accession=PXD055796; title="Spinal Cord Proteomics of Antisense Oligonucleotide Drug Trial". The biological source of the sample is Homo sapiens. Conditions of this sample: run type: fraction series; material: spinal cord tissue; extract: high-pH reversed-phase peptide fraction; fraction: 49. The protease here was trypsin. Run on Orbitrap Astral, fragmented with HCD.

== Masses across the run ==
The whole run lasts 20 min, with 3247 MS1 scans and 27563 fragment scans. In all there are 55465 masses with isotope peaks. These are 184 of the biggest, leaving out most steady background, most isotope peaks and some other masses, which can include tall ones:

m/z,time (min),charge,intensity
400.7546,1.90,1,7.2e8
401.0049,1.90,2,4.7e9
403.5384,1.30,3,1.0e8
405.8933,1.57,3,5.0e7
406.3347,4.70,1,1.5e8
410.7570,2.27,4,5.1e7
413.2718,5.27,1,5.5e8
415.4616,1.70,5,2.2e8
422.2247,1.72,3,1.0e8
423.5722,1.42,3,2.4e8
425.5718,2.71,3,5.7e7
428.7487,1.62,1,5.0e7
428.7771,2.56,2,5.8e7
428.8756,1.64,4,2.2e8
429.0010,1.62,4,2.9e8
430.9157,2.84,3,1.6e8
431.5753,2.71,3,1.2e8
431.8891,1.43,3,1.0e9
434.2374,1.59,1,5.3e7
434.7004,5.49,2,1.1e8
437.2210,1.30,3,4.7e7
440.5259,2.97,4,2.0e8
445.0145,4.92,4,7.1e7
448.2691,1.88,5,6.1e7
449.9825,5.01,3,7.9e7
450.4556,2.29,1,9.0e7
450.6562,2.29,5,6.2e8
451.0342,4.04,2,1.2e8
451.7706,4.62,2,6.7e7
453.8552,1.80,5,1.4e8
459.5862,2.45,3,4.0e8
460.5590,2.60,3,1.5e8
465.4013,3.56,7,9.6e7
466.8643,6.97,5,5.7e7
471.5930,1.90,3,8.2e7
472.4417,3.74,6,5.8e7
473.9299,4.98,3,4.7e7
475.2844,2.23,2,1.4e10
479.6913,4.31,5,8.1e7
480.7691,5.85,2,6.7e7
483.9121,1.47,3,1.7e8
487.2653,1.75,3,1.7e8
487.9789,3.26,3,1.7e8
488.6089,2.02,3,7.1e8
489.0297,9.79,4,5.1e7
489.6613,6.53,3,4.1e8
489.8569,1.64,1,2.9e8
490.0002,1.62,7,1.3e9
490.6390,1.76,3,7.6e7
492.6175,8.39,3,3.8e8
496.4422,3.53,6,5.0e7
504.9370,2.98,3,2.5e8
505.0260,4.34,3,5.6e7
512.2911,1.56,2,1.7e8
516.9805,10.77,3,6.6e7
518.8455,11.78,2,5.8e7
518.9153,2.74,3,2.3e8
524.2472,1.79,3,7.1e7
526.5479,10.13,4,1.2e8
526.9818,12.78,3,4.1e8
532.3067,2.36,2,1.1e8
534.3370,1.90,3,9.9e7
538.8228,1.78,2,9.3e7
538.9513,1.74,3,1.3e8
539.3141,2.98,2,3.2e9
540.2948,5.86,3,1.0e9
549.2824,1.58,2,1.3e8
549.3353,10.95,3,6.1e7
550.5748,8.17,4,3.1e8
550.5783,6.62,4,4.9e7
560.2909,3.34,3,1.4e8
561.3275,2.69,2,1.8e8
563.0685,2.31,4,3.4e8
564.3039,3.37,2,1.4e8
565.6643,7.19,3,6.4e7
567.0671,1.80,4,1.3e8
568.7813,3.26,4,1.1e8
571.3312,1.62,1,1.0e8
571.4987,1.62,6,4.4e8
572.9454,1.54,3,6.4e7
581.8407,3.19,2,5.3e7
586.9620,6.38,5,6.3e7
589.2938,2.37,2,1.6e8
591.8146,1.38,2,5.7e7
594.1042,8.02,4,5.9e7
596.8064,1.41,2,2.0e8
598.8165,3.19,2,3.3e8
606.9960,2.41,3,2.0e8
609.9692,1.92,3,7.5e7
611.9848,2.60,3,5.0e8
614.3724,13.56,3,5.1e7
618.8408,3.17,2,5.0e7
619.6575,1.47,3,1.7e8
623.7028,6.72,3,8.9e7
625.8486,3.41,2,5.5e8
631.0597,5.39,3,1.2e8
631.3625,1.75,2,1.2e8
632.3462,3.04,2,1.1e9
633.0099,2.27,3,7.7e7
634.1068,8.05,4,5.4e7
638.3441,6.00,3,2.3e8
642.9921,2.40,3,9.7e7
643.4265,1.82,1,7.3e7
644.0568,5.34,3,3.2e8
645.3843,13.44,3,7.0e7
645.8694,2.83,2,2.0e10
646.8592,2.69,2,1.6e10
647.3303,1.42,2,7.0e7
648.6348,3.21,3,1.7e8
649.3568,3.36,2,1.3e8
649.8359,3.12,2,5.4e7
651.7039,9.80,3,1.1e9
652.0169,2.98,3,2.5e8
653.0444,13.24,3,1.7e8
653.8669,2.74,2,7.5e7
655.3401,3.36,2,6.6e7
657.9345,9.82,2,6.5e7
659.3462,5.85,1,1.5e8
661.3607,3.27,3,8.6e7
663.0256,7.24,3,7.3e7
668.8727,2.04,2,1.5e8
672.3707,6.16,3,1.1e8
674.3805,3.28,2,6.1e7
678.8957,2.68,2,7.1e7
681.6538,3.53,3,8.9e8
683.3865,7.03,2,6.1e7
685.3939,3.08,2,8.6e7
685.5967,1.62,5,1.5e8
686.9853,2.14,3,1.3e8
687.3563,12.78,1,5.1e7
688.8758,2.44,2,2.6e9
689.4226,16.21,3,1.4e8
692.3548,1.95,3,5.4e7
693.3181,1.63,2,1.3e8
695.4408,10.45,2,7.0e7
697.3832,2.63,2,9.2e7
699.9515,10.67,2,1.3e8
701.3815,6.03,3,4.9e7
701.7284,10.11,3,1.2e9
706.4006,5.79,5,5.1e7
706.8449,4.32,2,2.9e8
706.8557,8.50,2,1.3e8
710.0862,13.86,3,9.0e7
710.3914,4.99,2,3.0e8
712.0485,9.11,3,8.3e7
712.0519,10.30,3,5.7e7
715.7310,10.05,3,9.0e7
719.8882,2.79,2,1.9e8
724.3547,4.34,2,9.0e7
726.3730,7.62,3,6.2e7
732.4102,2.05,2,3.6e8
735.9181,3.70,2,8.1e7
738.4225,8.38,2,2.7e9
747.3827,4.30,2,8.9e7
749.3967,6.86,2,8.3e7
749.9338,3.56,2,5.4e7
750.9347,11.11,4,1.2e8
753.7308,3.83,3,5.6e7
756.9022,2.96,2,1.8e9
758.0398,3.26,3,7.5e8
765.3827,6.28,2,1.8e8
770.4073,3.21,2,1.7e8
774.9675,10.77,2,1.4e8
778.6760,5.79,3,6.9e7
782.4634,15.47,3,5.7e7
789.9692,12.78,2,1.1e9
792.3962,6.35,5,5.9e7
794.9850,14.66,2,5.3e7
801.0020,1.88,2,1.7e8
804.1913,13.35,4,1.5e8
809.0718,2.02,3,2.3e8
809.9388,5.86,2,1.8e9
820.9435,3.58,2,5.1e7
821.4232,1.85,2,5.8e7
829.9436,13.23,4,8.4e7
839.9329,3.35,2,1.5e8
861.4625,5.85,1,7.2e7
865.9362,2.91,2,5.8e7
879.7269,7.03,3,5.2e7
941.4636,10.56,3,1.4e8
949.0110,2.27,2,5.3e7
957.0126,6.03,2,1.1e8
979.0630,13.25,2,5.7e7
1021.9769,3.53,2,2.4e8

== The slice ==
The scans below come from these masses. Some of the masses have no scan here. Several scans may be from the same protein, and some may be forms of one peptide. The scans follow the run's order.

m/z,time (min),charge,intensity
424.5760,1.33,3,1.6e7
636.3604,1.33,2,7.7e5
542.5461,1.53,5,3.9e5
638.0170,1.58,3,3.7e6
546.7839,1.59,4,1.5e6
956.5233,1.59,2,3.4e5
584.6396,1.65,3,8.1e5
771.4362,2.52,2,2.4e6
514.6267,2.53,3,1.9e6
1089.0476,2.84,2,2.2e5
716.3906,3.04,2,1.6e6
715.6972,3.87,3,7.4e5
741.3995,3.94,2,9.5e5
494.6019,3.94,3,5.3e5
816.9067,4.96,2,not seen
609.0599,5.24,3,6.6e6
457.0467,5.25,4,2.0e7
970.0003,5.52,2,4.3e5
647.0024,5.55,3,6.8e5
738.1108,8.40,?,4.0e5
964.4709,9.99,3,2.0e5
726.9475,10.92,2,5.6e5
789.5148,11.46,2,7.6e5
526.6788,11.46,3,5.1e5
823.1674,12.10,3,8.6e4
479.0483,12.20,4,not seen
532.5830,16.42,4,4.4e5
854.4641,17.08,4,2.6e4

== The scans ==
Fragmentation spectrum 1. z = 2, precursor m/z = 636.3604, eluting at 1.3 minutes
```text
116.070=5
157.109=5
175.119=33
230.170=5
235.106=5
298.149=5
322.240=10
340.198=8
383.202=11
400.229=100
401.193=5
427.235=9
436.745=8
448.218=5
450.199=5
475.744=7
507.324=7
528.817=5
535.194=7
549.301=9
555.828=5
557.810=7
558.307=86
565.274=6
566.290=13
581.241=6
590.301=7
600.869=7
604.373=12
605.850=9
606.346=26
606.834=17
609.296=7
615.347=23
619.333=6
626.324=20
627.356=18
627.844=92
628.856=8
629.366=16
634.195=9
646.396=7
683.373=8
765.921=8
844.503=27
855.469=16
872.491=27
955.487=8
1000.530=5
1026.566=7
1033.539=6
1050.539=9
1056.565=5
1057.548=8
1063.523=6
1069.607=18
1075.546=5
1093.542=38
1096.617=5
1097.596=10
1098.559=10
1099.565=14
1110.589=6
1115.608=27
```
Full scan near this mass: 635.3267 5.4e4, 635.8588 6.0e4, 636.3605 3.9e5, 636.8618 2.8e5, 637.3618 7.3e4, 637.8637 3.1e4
Peptide: [+304.2071]-NARPEPGAR
Confidence in the match: highly likely, 95%
Source protein: Isoform 3 of Seipin (BSCL2, Q96G97-4)
Annotated peaks: y1 at 175.119; y4 at 400.229; y6 at 626.324; y8 2+ at 427.235; b3 at 646.396; b5 at 872.491; b5 2+ at 436.745; b7 at 1026.566; b8 at 1097.596; b8 2+ at 549.301; y1-H2O at 157.109; y4-NH3 at 383.202; y6-NH3 at 609.296; b3-NH3 at 629.366; b5-NH3 at 855.469; a8 at 1069.607; prec-H2O 2+ at 627.356; prec-NH3 2+ at 627.844

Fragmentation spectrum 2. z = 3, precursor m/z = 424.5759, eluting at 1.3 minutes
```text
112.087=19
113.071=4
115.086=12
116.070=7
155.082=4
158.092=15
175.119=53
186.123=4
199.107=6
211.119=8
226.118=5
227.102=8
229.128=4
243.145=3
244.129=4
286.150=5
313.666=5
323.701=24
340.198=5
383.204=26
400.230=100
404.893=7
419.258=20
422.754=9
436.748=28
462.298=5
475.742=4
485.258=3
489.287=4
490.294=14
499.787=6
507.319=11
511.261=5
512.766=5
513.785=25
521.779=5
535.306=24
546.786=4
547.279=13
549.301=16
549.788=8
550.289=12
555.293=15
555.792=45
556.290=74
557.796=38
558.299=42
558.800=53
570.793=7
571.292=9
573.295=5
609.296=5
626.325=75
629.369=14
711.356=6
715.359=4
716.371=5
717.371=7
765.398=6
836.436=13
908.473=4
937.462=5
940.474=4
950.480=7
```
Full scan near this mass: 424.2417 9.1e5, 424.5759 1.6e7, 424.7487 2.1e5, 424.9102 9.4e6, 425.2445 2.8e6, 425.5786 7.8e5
Same neutral mass as scan 1, at another charge and at about the same time. Recurring here: that scan's b5 2+, b8 2+, y1, y4 and y6.
Peptide: [+304.2071]-NARPEPGAR
Confidence in the match: almost certain, 99%
Source protein: Isoform 3 of Seipin (BSCL2, Q96G97-4)
Annotated peaks: y1 at 175.119; y4 at 400.230; y6 at 626.325; y6 2+ at 313.666; b1 at 419.258; b2 at 490.294; b3 2+ at 323.701; b5 2+ at 436.748; b7 2+ at 513.785; b8 2+ at 549.301; y1-NH3 at 158.092; y2-NH3 at 229.128; y3-NH3 at 286.150; y4-NH3 at 383.204; y5-H2O at 511.261; y6-NH3 at 609.296; y7-NH3 at 765.398; y8-NH3 at 836.436; b3-NH3 at 629.369; a2 at 462.298; int. PG at 155.082; int. PE-CO at 199.107; int. PGA at 226.118; int. PE at 227.102; immonium R-NH3 at 112.087

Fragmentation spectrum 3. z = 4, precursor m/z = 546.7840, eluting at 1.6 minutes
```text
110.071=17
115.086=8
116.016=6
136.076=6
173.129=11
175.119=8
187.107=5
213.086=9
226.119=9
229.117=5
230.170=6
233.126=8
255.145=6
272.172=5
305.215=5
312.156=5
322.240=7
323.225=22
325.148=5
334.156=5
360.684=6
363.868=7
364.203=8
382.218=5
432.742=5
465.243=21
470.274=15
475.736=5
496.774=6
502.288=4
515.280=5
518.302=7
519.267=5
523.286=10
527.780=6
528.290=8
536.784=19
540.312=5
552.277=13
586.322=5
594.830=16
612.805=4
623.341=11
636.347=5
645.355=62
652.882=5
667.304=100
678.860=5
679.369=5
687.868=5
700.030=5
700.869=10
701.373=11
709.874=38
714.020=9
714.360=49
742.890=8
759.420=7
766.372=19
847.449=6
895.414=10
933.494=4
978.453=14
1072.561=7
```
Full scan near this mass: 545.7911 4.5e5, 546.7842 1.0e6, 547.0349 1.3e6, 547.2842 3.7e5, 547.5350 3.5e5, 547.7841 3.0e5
Peptide: [+304.2071]-C[+57.0215]SDVETVPQTHRPTPR
Confidence in the match: almost certain, 99%
Source protein: Dystonin (DST, Q03001)
Annotated peaks: y1 at 175.119; y2 at 272.172; y4 at 470.274; y6 2+ at 382.218; y6 3+ at 255.145; y7 2+ at 432.742; y8 2+ at 496.774; y9 3+ at 363.868; y10 2+ at 594.830; y11 2+ at 645.355; y12 2+ at 709.874; y13 2+ at 759.420; b1 at 465.243; b2 at 552.277; b3 at 667.304; b4 at 766.372; b5 at 895.414; y7-NH3 at 847.449; y9-NH3 at 1072.561; y9-NH3 2+ at 536.784; y10-NH3 2+ at 586.322; y11-H2O 2+ at 636.347; y12-H2O 2+ at 700.869; y12-NH3 2+ at 701.373; b6-H2O at 978.453; int. PQ at 226.119; int. VE at 229.117; immonium H at 110.071; tag ion at 305.215; y9 3+ isotope at 364.203

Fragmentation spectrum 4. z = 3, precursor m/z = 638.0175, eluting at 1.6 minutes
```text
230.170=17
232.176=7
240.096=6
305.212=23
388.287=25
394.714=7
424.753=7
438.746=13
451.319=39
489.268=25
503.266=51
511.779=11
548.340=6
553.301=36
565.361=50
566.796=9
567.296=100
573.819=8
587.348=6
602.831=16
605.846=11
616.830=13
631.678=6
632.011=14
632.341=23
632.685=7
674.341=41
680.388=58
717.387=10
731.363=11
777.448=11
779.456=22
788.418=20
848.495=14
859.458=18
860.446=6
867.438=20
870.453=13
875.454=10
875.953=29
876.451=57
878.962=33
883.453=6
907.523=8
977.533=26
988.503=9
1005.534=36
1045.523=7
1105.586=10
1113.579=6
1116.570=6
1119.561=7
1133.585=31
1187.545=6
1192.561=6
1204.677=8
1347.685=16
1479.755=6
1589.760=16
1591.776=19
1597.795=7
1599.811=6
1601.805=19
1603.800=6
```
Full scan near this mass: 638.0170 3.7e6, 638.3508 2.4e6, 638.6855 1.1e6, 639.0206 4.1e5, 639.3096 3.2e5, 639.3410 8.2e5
Peptide: [+304.2071]-RESGAAEQVDNK[+304.2071]
Confidence in the match: almost certain, 99%
Source protein: Rabankyrin-5 (ANKFY1, Q9P2R3)
Annotated peaks: y1 at 451.319; y2 at 565.361; y3 at 680.388; y4 at 779.456; y5 at 907.523; b6 2+ at 438.746; b7 at 1005.534; b7 2+ at 503.266; b8 at 1133.585; b8 2+ at 567.296; b9 2+ at 616.830; b10 at 1347.685; b10 2+ at 674.341; b11 2+ at 731.363; y2-NH3 at 548.340; b4-NH3 at 717.387; b5-NH3 at 788.418; b5-NH3 2+ at 394.714; b6-NH3 at 859.458; b7-NH3 at 988.503; a7 at 977.533; a8 at 1105.586; prec-H2O 3+ at 632.011; prec-NH3 3+ at 632.341; tag ion at 305.212

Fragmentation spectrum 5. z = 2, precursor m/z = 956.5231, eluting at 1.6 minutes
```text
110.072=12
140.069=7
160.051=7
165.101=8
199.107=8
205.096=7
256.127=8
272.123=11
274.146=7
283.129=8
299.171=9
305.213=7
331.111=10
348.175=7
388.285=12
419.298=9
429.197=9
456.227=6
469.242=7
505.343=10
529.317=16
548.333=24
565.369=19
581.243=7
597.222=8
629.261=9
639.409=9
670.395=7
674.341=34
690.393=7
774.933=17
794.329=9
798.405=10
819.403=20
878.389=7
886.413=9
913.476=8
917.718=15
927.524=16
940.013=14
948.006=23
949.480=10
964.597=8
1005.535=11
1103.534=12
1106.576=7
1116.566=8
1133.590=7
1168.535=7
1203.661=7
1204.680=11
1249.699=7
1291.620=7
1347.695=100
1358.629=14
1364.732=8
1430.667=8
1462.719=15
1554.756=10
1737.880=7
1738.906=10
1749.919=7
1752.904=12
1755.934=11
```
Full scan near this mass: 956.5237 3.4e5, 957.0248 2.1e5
Same neutral mass as scan 4, in a different charge state and at about the same time. Shared peaks include scan 4's b7, b8, b10, b10 2+ and y2.
Peptide: [+304.2071]-RESGAAEQVDNK[+304.2071]
Confidence in the match: highly likely, 90%
Source protein: Rabankyrin-5 (ANKFY1, Q9P2R3)
Annotated peaks: y2 at 565.369; b7 at 1005.535; b8 at 1133.590; b10 at 1347.695; b10 2+ at 674.341; y2-NH3 at 548.333; b8-NH3 at 1116.566; prec-NH3 2+ at 948.006

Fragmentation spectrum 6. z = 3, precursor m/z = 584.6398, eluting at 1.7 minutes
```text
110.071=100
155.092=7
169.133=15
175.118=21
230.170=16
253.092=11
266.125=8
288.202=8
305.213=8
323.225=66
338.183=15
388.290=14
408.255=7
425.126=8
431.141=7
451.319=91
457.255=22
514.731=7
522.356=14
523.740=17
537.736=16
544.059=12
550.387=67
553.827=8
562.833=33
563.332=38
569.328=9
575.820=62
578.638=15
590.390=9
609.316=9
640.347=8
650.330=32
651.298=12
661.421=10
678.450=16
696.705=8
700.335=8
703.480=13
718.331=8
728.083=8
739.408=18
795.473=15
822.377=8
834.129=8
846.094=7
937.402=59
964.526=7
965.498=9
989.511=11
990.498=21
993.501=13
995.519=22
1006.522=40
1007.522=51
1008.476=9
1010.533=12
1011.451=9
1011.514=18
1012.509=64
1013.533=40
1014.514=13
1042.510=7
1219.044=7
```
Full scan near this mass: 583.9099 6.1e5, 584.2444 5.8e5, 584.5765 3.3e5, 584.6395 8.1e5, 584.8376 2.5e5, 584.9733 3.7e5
Peptide: no peptide assigned

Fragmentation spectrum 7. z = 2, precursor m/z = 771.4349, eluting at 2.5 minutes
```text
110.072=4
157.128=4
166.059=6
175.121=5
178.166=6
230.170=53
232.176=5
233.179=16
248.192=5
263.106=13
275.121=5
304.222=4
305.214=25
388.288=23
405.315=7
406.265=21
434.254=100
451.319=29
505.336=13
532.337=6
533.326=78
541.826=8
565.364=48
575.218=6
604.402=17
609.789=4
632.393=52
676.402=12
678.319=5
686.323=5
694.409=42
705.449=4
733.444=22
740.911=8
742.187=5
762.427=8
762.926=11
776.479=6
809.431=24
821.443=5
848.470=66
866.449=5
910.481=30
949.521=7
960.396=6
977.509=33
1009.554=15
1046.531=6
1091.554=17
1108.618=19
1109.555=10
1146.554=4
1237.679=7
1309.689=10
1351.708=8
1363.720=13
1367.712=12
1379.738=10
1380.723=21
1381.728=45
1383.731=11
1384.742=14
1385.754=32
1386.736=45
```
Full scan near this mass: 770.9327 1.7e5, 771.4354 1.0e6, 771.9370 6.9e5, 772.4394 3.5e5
Peptide: [+304.2071]-EVVTDENK[+304.2071]
Confidence in the match: almost certain, 99%
Source protein: Dystonin (DST, Q03001)
Annotated peaks: y1 at 451.319; y2 at 565.364; y3 at 694.409; y4 at 809.431; y5 at 910.481; y6 at 1009.554; y7 at 1108.618; b1 at 434.254; b2 at 533.326; b3 at 632.393; b4 at 733.444; b5 at 848.470; b6 at 977.509; b7 at 1091.554; y3-H2O at 676.402; a1 at 406.265; a2 at 505.336; a3 at 604.402; a4 at 705.449; a6 at 949.521; prec-H2O 2+ at 762.427; prec-NH3 2+ at 762.926; tag ion at 305.214

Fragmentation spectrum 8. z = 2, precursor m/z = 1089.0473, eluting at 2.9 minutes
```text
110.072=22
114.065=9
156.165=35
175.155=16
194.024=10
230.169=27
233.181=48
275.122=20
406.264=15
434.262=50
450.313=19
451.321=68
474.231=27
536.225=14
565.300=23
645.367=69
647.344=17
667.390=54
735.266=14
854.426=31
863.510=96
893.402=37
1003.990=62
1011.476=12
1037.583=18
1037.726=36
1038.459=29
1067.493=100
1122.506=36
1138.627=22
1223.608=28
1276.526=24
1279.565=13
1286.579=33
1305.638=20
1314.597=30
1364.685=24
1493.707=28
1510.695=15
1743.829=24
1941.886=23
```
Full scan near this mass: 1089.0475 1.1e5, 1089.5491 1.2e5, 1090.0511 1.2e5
Peptide: [+304.2071]-EMSGSNETSSPVSEK[+304.2071]
Confidence in the match: almost certain, 99%
Source protein: SRC kinase signaling inhibitor 1 (SRCIN1, Q9C0H9)
Annotated peaks: y1 at 451.321; y3 at 667.390; y5 at 863.510; y7 at 1037.583; y8 at 1138.627; y14 at 1743.829; b1 at 434.262; b2 at 565.300; b10 at 1314.597; b12 at 1510.695; y10-NH3 at 1364.685; b6-NH3 at 893.402; b8-H2O at 1122.506; a1 at 406.264; a10 at 1286.579

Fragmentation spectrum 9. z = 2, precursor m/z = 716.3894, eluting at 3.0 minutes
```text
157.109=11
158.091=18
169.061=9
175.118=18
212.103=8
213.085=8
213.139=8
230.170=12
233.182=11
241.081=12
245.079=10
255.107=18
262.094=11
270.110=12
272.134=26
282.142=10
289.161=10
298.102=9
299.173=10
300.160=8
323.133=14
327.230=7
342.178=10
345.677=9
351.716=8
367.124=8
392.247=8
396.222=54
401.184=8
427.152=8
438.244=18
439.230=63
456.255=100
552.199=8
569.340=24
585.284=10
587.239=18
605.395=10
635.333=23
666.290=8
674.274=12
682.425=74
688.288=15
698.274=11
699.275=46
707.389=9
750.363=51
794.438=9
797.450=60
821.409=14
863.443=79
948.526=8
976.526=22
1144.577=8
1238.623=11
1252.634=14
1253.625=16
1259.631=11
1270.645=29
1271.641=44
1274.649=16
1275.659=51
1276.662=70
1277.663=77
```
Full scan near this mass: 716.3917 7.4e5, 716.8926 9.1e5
Peptide: [+304.2071]-SQDDIIPPSR
Confidence in the match: almost certain, 99%
Source protein: Collagen alpha-1(XIV) chain (COL14A1, Q05707)
Annotated peaks: y1 at 175.118; y4 at 456.255; y5 at 569.340; y6 at 682.425; y7 at 797.450; b1 at 392.247; b3 at 635.333; b4 at 750.363; b5 at 863.443; b6 at 976.526; y1-H2O at 157.109; y1-NH3 at 158.091; y3-NH3 at 342.178; y4-H2O at 438.244; y4-NH3 at 439.230; a6 at 948.526; prec-H2O 2+ at 707.389; int. PPS at 282.142

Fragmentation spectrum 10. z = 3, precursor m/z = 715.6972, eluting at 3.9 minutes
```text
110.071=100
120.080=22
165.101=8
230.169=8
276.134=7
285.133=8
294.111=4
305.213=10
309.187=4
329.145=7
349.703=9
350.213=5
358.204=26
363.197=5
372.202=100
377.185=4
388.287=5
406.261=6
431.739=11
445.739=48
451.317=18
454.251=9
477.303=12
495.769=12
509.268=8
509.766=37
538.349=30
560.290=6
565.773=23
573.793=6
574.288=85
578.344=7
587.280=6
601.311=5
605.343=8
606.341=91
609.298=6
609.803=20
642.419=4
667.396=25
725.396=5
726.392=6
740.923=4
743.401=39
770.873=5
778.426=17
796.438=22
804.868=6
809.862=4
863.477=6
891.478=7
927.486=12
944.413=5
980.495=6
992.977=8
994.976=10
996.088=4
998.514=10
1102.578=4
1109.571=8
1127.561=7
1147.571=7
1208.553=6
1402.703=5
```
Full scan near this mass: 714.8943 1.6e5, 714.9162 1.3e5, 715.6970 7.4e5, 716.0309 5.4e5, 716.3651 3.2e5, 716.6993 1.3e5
Peptide: [+304.2071]-TAEHFQEAMEESK[+304.2071]
Confidence in the match: almost certain, 99%
Source protein: 45 kDa calcium-binding protein (SDF4, Q9BRK5)
Annotated peaks: y1 at 451.317; y2 at 538.349; y3 at 667.396; y4 at 796.438; y5 at 927.486; y6 at 998.514; y7 at 1127.561; y9 at 1402.703; b1 at 406.261; b2 at 477.303; b3 at 606.341; b4 at 743.401; b4 2+ at 372.202; b5 2+ at 445.739; b6 2+ at 509.766; b7 at 1147.571; b7 2+ at 574.288; b8 2+ at 609.803; y4-H2O at 778.426; y6-H2O at 980.495; b4-H2O at 725.396; b4-H2O 2+ at 363.197; b7-NH3 2+ at 565.773; a3 at 578.344; int. FQ at 276.134; int. HF at 285.133; int. QEA at 329.145; immonium H at 110.071; immonium F at 120.080; tag ion at 305.213

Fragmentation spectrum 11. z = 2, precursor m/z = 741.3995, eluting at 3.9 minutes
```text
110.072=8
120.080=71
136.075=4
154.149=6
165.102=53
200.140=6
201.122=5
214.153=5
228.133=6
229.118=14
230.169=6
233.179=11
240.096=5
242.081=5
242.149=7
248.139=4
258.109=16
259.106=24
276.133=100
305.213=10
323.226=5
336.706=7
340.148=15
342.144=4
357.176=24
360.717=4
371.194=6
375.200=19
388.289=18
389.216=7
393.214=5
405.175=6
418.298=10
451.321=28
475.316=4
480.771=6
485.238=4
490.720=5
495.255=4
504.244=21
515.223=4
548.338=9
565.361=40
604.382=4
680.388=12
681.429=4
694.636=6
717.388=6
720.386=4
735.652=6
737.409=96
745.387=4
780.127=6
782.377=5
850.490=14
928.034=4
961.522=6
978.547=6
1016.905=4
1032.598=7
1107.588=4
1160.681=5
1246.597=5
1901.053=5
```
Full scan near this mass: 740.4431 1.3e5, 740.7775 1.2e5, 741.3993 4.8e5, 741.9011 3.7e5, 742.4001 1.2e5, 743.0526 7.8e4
Peptide: FQVEQIGDNK[+304.2071]
Confidence in the match: almost certain, 99%
Source protein: Dystonin (DST, Q03001)
Annotated peaks: y1 at 451.321; y2 at 565.361; y3 at 680.388; y4 at 737.409; y5 at 850.490; y6 at 978.547; y7 at 1107.588; b2 at 276.133; b3 at 375.200; b4 at 504.244; b6 at 745.387; y2-NH3 at 548.338; y4-NH3 at 720.386; y6-NH3 at 961.522; y6-H2O 2+ at 480.771; b2-NH3 at 259.106; a2 at 248.139; a6 at 717.388; int. QV-CO at 200.140; int. VE-CO at 201.122; int. QI-CO at 214.153; int. QV at 228.133; int. VE at 229.118; int. EQ-H2O at 240.096; int. QI at 242.149; int. EQ at 258.109; int. QVE at 357.176; int. EQI at 371.194; immonium F at 120.080; tag ion at 305.213

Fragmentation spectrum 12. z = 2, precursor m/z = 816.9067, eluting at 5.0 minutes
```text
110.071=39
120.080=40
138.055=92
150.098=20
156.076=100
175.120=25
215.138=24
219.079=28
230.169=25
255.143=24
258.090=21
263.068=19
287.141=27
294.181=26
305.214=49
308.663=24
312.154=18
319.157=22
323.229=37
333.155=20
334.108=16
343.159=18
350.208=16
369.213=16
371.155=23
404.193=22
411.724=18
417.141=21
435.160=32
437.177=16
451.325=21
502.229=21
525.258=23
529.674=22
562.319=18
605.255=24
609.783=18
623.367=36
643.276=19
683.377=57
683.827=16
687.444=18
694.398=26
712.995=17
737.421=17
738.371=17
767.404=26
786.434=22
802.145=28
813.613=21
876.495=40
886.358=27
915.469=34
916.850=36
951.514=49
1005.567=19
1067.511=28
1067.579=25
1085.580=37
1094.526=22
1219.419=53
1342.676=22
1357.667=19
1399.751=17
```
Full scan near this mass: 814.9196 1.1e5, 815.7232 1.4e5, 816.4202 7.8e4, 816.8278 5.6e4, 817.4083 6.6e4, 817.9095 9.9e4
Peptide: AM[+15.9949]DTLGIEYGDK[+304.2071]
Confidence in the match: almost certain, 99%
Source protein: Guanine nucleotide-binding protein G(o) subunit alpha (GNAO1, P09471)
Annotated peaks: y1 at 451.325; y3 at 623.367; y4 at 786.434; y5 at 915.469; y7 at 1085.580; b2 at 219.079; b3 at 334.108; b4 at 435.160; b6 at 605.255; y7-H2O at 1067.579; b4-CH4SO at 371.155; b4-H2O at 417.141; tag ion at 305.214

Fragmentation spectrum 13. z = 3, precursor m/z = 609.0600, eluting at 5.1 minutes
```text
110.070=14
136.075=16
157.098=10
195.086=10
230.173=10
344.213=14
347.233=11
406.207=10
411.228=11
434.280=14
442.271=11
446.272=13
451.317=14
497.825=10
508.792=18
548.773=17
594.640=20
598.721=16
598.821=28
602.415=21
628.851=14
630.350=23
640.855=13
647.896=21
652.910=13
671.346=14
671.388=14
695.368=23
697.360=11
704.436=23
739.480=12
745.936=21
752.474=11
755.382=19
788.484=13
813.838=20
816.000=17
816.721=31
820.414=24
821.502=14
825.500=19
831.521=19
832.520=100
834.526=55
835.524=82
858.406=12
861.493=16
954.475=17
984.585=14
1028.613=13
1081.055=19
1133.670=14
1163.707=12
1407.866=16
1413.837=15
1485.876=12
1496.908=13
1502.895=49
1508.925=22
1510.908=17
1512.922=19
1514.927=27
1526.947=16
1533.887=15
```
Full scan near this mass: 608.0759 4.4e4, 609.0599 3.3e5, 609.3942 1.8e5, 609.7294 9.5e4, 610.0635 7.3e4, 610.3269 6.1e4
Peptide: [+304.2071]-LLAHVRPPVSK[+304.2071]
Confidence in the match: highly likely, 90%
Source protein: ATP-dependent 6-phosphofructokinase, muscle type (PFKM, P08237)
Annotated peaks: y1 at 451.317; y5 at 831.521; y9 2+ at 647.896; y10 at 1407.866; y10 2+ at 704.436; b3 at 602.415; b4 at 739.480; b6 2+ at 497.825; immonium H at 110.070

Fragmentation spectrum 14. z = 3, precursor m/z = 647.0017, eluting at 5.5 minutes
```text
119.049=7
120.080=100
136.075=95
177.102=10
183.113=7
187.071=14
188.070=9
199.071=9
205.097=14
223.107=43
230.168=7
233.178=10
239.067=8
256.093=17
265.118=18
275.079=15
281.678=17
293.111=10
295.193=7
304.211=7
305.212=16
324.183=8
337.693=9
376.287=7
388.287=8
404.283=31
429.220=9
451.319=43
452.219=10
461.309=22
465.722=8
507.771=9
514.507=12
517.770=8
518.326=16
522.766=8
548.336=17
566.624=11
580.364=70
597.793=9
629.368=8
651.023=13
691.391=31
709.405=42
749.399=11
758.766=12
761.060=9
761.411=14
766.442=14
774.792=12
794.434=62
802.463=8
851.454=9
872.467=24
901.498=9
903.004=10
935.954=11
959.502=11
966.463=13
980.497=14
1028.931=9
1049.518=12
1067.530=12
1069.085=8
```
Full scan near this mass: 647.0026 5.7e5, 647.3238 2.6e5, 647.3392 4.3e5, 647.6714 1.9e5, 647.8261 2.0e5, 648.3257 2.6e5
Peptide: [+304.2071]-VNEFGESYEEK[+304.2071]
Confidence in the match: almost certain, 99%
Source protein: Lipid scramblase CLPTM1L (CLPTM1L, Q96KA5)
Annotated peaks: y1 at 451.319; y2 at 580.364; y3 at 709.405; y4 at 872.467; y5 at 959.502; b1 at 404.283; b2 at 518.326; b4 at 794.434; b5 at 851.454; b6 at 980.497; b7 at 1067.530; y2-H2O 2+ at 281.678; y3-H2O at 691.391; b7-H2O at 1049.518; a1 at 376.287; a4 at 766.442; int. FG-CO at 177.102; int. GE at 187.071; int. FG at 205.097; int. YE-CO at 265.118; int. YE at 293.111; immonium F at 120.080; immonium Y at 136.075; tag ion at 305.212

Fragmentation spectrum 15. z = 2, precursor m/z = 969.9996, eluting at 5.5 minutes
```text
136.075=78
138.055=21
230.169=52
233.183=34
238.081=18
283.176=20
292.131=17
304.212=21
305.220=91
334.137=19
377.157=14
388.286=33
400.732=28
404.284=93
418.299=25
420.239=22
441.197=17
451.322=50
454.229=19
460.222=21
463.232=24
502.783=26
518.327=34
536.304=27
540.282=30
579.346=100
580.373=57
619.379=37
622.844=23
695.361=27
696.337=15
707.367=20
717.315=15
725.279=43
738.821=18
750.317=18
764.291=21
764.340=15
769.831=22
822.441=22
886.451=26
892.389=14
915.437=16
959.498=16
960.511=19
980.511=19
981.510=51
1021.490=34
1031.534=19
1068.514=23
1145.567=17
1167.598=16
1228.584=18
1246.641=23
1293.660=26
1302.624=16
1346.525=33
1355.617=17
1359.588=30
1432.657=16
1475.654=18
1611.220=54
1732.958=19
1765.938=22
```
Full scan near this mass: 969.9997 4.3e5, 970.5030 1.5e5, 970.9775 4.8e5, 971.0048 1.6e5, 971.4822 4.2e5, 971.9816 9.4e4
The same neutral mass as scan 14, in a different charge state and at about the same time. The peaks in common include scan 14's b1, b2, b6, y1 and y5.
Peptide: [+304.2071]-VNEFGESYEEK[+304.2071]
Confidence in the match: almost certain, 99%
Source protein: Lipid scramblase CLPTM1L (CLPTM1L, Q96KA5)
Annotated peaks: y1 at 451.322; y5 at 959.498; y7 at 1145.567; b1 at 404.284; b2 at 518.327; b6 at 980.511; a3 at 619.379; immonium Y at 136.075

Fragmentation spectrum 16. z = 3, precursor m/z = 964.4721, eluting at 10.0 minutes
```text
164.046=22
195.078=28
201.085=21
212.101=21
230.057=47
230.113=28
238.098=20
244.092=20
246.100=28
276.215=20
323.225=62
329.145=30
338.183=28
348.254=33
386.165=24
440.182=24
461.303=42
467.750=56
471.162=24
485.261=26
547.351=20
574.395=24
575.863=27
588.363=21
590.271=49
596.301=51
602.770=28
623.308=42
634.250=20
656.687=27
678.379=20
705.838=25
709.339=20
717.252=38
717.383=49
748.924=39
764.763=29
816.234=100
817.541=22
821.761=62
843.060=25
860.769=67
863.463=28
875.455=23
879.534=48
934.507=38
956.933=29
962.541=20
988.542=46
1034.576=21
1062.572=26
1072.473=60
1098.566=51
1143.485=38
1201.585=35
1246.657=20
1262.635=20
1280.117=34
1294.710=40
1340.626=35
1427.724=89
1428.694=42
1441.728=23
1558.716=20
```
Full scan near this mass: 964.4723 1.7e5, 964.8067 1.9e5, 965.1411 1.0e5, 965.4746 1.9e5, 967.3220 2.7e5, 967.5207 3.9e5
Peptide: [+304.2071]-GVLC[+57.0215]EAQEAAMPEIQEQIHDYR
Confidence in the match: highly likely, 90%
Source protein: Rho guanine nucleotide exchange factor 11 (ARHGEF11, O15085)
Annotated peaks: y2 at 338.183; y4 at 590.271; y9 at 1201.585; y12 at 1558.716; b2 at 461.303; b3 at 574.395; b5 at 863.463; b6 at 934.507; b7 at 1062.572; b9 at 1262.635; y11-NH3 2+ at 705.838

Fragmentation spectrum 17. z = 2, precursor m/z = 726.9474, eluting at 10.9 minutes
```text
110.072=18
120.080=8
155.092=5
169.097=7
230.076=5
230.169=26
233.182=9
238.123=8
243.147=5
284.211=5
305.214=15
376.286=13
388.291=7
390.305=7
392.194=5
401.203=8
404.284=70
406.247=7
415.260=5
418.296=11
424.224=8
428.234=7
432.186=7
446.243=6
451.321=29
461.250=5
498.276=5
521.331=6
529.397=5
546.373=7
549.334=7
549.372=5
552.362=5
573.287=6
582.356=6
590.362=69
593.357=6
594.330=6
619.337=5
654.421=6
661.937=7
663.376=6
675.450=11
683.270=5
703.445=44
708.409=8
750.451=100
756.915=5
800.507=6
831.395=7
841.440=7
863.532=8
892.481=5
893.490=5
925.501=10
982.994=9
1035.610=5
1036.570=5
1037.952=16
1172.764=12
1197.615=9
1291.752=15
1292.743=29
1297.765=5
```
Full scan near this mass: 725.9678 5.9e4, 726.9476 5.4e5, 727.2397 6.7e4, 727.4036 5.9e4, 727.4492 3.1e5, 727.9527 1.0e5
Peptide: [+304.2071]-VWLPAMK[+304.2071]
Confidence in the match: almost certain, 98%
Source protein: AP-1 complex subunit beta-1 (AP1B1, Q10567)
Annotated peaks: y1 at 451.321; y2 at 582.356; y4 at 750.451; y5 at 863.532; b1 at 404.284; b2 at 590.362; b3 at 703.445; b4 at 800.507; a1 at 376.286; a3 at 675.450; int. PA at 169.097; tag ion at 305.214

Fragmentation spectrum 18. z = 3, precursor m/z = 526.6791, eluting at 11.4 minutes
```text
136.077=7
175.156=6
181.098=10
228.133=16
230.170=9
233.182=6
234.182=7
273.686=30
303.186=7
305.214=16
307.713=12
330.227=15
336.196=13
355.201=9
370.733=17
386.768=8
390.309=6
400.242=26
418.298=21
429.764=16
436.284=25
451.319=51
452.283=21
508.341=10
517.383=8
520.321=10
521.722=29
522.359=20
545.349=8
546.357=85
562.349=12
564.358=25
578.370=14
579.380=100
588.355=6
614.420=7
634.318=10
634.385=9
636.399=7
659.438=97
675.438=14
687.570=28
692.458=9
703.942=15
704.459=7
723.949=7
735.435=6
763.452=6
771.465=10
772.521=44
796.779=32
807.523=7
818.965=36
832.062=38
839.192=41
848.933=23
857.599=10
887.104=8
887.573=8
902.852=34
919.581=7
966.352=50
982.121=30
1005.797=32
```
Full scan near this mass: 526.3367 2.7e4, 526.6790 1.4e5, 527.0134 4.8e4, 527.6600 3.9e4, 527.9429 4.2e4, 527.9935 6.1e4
Peptide: [+304.2071]-LQILNLGAK[+304.2071]
Confidence in the match: almost certain, 99%
Source protein: AP-3 complex subunit beta-1 (AP3B1, O00203)
Annotated peaks: y1 at 451.319; y2 at 522.359; y3 at 579.380; y4 at 692.458; y6 at 919.581; b1 at 418.298; b2 at 546.357; b3 at 659.438; b4 at 772.521; y3-NH3 at 562.349; y4-NH3 at 675.438; a1 at 390.309; tag ion at 305.214

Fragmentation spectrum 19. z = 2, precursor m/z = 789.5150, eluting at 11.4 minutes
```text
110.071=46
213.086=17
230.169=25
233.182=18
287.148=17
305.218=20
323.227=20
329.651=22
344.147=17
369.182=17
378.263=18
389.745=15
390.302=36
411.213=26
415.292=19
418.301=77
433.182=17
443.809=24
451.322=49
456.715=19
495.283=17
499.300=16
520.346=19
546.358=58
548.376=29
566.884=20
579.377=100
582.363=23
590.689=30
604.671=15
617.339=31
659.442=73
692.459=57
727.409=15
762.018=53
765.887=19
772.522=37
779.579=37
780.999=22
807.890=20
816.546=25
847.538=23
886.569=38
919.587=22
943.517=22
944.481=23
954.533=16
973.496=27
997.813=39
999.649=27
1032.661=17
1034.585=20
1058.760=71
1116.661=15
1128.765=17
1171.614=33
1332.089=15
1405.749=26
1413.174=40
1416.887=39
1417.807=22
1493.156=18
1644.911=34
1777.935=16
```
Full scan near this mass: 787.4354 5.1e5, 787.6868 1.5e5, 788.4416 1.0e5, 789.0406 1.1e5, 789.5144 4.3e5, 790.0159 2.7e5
The same neutral mass as scan 18, in a different charge state and at about the same time. The peaks in common include scan 18's b1, b2, b3, b4, y1, y3, y4 and y6.
Peptide: [+304.2071]-LQILNLGAK[+304.2071]
Confidence in the match: almost certain, 99%
Source protein: AP-3 complex subunit beta-1 (AP3B1, O00203)
Annotated peaks: y1 at 451.322; y3 at 579.377; y4 at 692.459; y6 at 919.587; y7 at 1032.661; b1 at 418.301; b2 at 546.358; b3 at 659.442; b4 at 772.522; b5 at 886.569; b6 at 999.649; a1 at 390.302; prec-NH3 2+ at 780.999

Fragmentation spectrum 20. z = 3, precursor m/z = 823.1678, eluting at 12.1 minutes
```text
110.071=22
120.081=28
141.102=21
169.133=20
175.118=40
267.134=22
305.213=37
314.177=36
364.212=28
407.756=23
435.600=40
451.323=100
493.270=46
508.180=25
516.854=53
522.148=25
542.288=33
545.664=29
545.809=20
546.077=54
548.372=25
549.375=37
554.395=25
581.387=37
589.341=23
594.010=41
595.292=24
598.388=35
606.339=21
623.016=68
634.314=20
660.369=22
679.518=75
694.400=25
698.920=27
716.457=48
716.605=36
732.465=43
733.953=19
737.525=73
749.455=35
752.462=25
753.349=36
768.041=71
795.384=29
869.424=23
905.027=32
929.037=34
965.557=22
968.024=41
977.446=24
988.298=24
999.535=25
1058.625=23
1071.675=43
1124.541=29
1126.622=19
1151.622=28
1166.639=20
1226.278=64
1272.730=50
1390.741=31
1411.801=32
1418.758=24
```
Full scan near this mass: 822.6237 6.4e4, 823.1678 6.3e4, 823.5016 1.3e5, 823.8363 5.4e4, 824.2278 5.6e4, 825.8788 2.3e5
Peptide: [+304.2071]-K[+304.2071]PVVYSNTIQSLAAIVR
Confidence in the match: more likely than not, 70%
Source protein: Guanine nucleotide-binding protein G(o) subunit alpha (GNAO1, P09471), if the peptide is right
Annotated peaks: y1 at 175.118; y12 at 1272.730; b1 at 737.525; b4 2+ at 516.854; b5 2+ at 598.388; b7 2+ at 698.920; b8 2+ at 749.455; y13-NH3 at 1418.758; b11-NH3 2+ at 905.027; tag ion at 305.213

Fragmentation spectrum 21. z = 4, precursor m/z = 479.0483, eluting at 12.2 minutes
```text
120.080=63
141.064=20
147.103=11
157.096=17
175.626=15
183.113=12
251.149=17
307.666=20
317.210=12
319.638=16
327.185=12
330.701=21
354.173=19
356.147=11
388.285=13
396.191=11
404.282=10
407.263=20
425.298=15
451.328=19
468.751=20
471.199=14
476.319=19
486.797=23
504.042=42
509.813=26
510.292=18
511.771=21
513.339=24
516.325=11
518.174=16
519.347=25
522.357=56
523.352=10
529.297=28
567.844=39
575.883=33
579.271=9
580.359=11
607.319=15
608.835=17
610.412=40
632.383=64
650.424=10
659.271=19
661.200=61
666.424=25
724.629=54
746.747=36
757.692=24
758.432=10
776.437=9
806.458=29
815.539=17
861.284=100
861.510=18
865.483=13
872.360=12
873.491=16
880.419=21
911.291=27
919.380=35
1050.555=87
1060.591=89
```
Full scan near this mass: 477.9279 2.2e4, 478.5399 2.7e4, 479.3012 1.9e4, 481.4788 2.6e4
Peptide: [+304.2071]-TLFLGVTNLQAK[+304.2071]
Confidence in the match: highly likely, 90%
Source protein: Collagen alpha-1(XIV) chain (COL14A1, Q05707)
Annotated peaks: y1 at 451.328; y2 at 522.357; y3 at 650.424; y8 2+ at 567.844; b2 at 519.347; b3 at 666.424; immonium F at 120.080

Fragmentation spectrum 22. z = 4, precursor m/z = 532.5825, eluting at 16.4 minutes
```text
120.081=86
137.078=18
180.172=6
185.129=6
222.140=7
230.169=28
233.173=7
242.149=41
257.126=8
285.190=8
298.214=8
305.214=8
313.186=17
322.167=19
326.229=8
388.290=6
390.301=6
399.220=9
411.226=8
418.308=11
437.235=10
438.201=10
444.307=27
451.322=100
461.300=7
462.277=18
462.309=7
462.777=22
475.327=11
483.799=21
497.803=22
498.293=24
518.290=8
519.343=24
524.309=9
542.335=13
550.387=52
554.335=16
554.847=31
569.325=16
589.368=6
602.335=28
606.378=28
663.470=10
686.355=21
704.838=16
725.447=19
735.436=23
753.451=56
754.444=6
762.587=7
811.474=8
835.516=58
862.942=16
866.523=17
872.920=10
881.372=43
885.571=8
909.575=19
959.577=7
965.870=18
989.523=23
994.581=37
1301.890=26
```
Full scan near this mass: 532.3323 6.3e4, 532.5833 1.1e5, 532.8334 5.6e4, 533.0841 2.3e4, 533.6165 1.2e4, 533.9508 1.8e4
Peptide: [+304.2071]-LTSFIGAIAIGDLVK[+304.2071] with an M+1 precursor
Confidence in the match: almost certain, 99%
Source protein: T-complex protein 1 subunit beta (CCT2, P78371)
Annotated peaks: y1 at 451.322; y2 at 550.387; y3 at 663.470; y5 at 835.516; b2 at 519.343; b3 at 606.378; b4 at 753.451; b5 at 866.523; b7 at 994.581; b4-H2O at 735.436; a1 at 390.301; a4 at 725.447; int. IGA at 242.149; int. IAI at 298.214; int. GAIA at 313.186; int. IGDL at 399.220; immonium F at 120.081; tag ion at 305.214

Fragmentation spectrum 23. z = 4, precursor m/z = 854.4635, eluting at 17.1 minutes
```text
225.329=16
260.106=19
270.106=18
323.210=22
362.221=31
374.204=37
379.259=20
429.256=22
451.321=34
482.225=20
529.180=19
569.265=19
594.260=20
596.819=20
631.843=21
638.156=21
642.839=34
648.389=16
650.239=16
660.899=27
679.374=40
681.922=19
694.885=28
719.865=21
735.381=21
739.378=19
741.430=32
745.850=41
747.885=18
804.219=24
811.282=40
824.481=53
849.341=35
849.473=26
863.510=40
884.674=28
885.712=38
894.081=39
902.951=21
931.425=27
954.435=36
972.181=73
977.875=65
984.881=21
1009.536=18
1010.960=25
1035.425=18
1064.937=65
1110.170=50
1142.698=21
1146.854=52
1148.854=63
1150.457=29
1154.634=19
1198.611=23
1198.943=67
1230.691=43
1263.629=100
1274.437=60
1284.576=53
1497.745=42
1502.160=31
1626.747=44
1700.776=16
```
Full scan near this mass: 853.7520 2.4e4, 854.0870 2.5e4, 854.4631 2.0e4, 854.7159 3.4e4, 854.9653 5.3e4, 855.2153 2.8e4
Peptide: [+304.2071]-ASFITPVPGGVGPMTVAMLMQSTVESAK[+304.2071]
Confidence in the match: about even, 60%
Source protein: C-1-tetrahydrofolate synthase, cytoplasmic (MTHFD1, P11586), if the peptide is right
Annotated peaks: y1 at 451.321; y9 2+ at 642.839; b5 at 824.481

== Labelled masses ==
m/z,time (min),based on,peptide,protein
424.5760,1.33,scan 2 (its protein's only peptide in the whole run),[+304.2071]-NARPEPGAR,BSCL2 (rests on one peptide)
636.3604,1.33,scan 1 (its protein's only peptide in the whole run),[+304.2071]-NARPEPGAR,BSCL2 (rests on one peptide)
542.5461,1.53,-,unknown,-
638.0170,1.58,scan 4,[+304.2071]-RESGAAEQVDNK[+304.2071],ANKFY1
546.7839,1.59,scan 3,[+304.2071]-C[+57.0215]SDVETVPQTHRPTPR,DST
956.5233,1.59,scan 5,[+304.2071]-RESGAAEQVDNK[+304.2071],ANKFY1
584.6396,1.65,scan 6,unknown,-
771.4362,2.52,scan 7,[+304.2071]-EVVTDENK[+304.2071],DST
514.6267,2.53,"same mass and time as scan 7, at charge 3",[+304.2071]-EVVTDENK[+304.2071],DST
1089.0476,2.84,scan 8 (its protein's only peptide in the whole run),[+304.2071]-EMSGSNETSSPVSEK[+304.2071],SRCIN1 (rests on one peptide)
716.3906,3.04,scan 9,[+304.2071]-SQDDIIPPSR,COL14A1
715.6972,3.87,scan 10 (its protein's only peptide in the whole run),[+304.2071]-TAEHFQEAMEESK[+304.2071],SDF4 (rests on one peptide)
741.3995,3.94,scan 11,FQVEQIGDNK[+304.2071],DST
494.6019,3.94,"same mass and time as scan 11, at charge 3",FQVEQIGDNK[+304.2071],DST
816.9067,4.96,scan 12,AM[+15.9949]DTLGIEYGDK[+304.2071],GNAO1
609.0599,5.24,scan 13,[+304.2071]-LLAHVRPPVSK[+304.2071],PFKM
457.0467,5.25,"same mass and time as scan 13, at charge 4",[+304.2071]-LLAHVRPPVSK[+304.2071],PFKM
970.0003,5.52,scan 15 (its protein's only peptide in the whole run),[+304.2071]-VNEFGESYEEK[+304.2071],CLPTM1L (rests on one peptide)
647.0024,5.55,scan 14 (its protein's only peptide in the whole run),[+304.2071]-VNEFGESYEEK[+304.2071],CLPTM1L (rests on one peptide)
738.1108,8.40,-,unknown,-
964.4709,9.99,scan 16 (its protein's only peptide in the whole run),[+304.2071]-GVLC[+57.0215]EAQEAAMPEIQEQIHDYR,ARHGEF11 (rests on one peptide)
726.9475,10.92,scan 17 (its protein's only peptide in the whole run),[+304.2071]-VWLPAMK[+304.2071],AP1B1 (rests on one peptide)
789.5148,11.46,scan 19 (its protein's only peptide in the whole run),[+304.2071]-LQILNLGAK[+304.2071],AP3B1 (rests on one peptide)
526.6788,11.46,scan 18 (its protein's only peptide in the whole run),[+304.2071]-LQILNLGAK[+304.2071],AP3B1 (rests on one peptide)
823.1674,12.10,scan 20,[+304.2071]-K[+304.2071]PVVYSNTIQSLAAIVR (uncertain),"GNAO1, if the peptide is right"
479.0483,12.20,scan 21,[+304.2071]-TLFLGVTNLQAK[+304.2071],COL14A1
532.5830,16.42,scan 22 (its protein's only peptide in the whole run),[+304.2071]-LTSFIGAIAIGDLVK[+304.2071] with an M+1 precursor,CCT2 (rests on one peptide)
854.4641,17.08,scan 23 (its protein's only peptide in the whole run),[+304.2071]-ASFITPVPGGVGPMTVAMLMQSTVESAK[+304.2071] (uncertain),"MTHFD1, if the peptide is right (rests on one peptide)"

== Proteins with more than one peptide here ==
- Scans 3, 7 and 11: 3 peptides of Dystonin (DST, Q03001). These scans cover residues 5030-5037, 7295-7304 and 7524-7539 of its 7570 residues.
- Scans 9 and 21: 2 peptides of Collagen alpha-1(XIV) chain (COL14A1, Q05707). These scans cover residues 271-280 and 917-928 of its 1796 residues.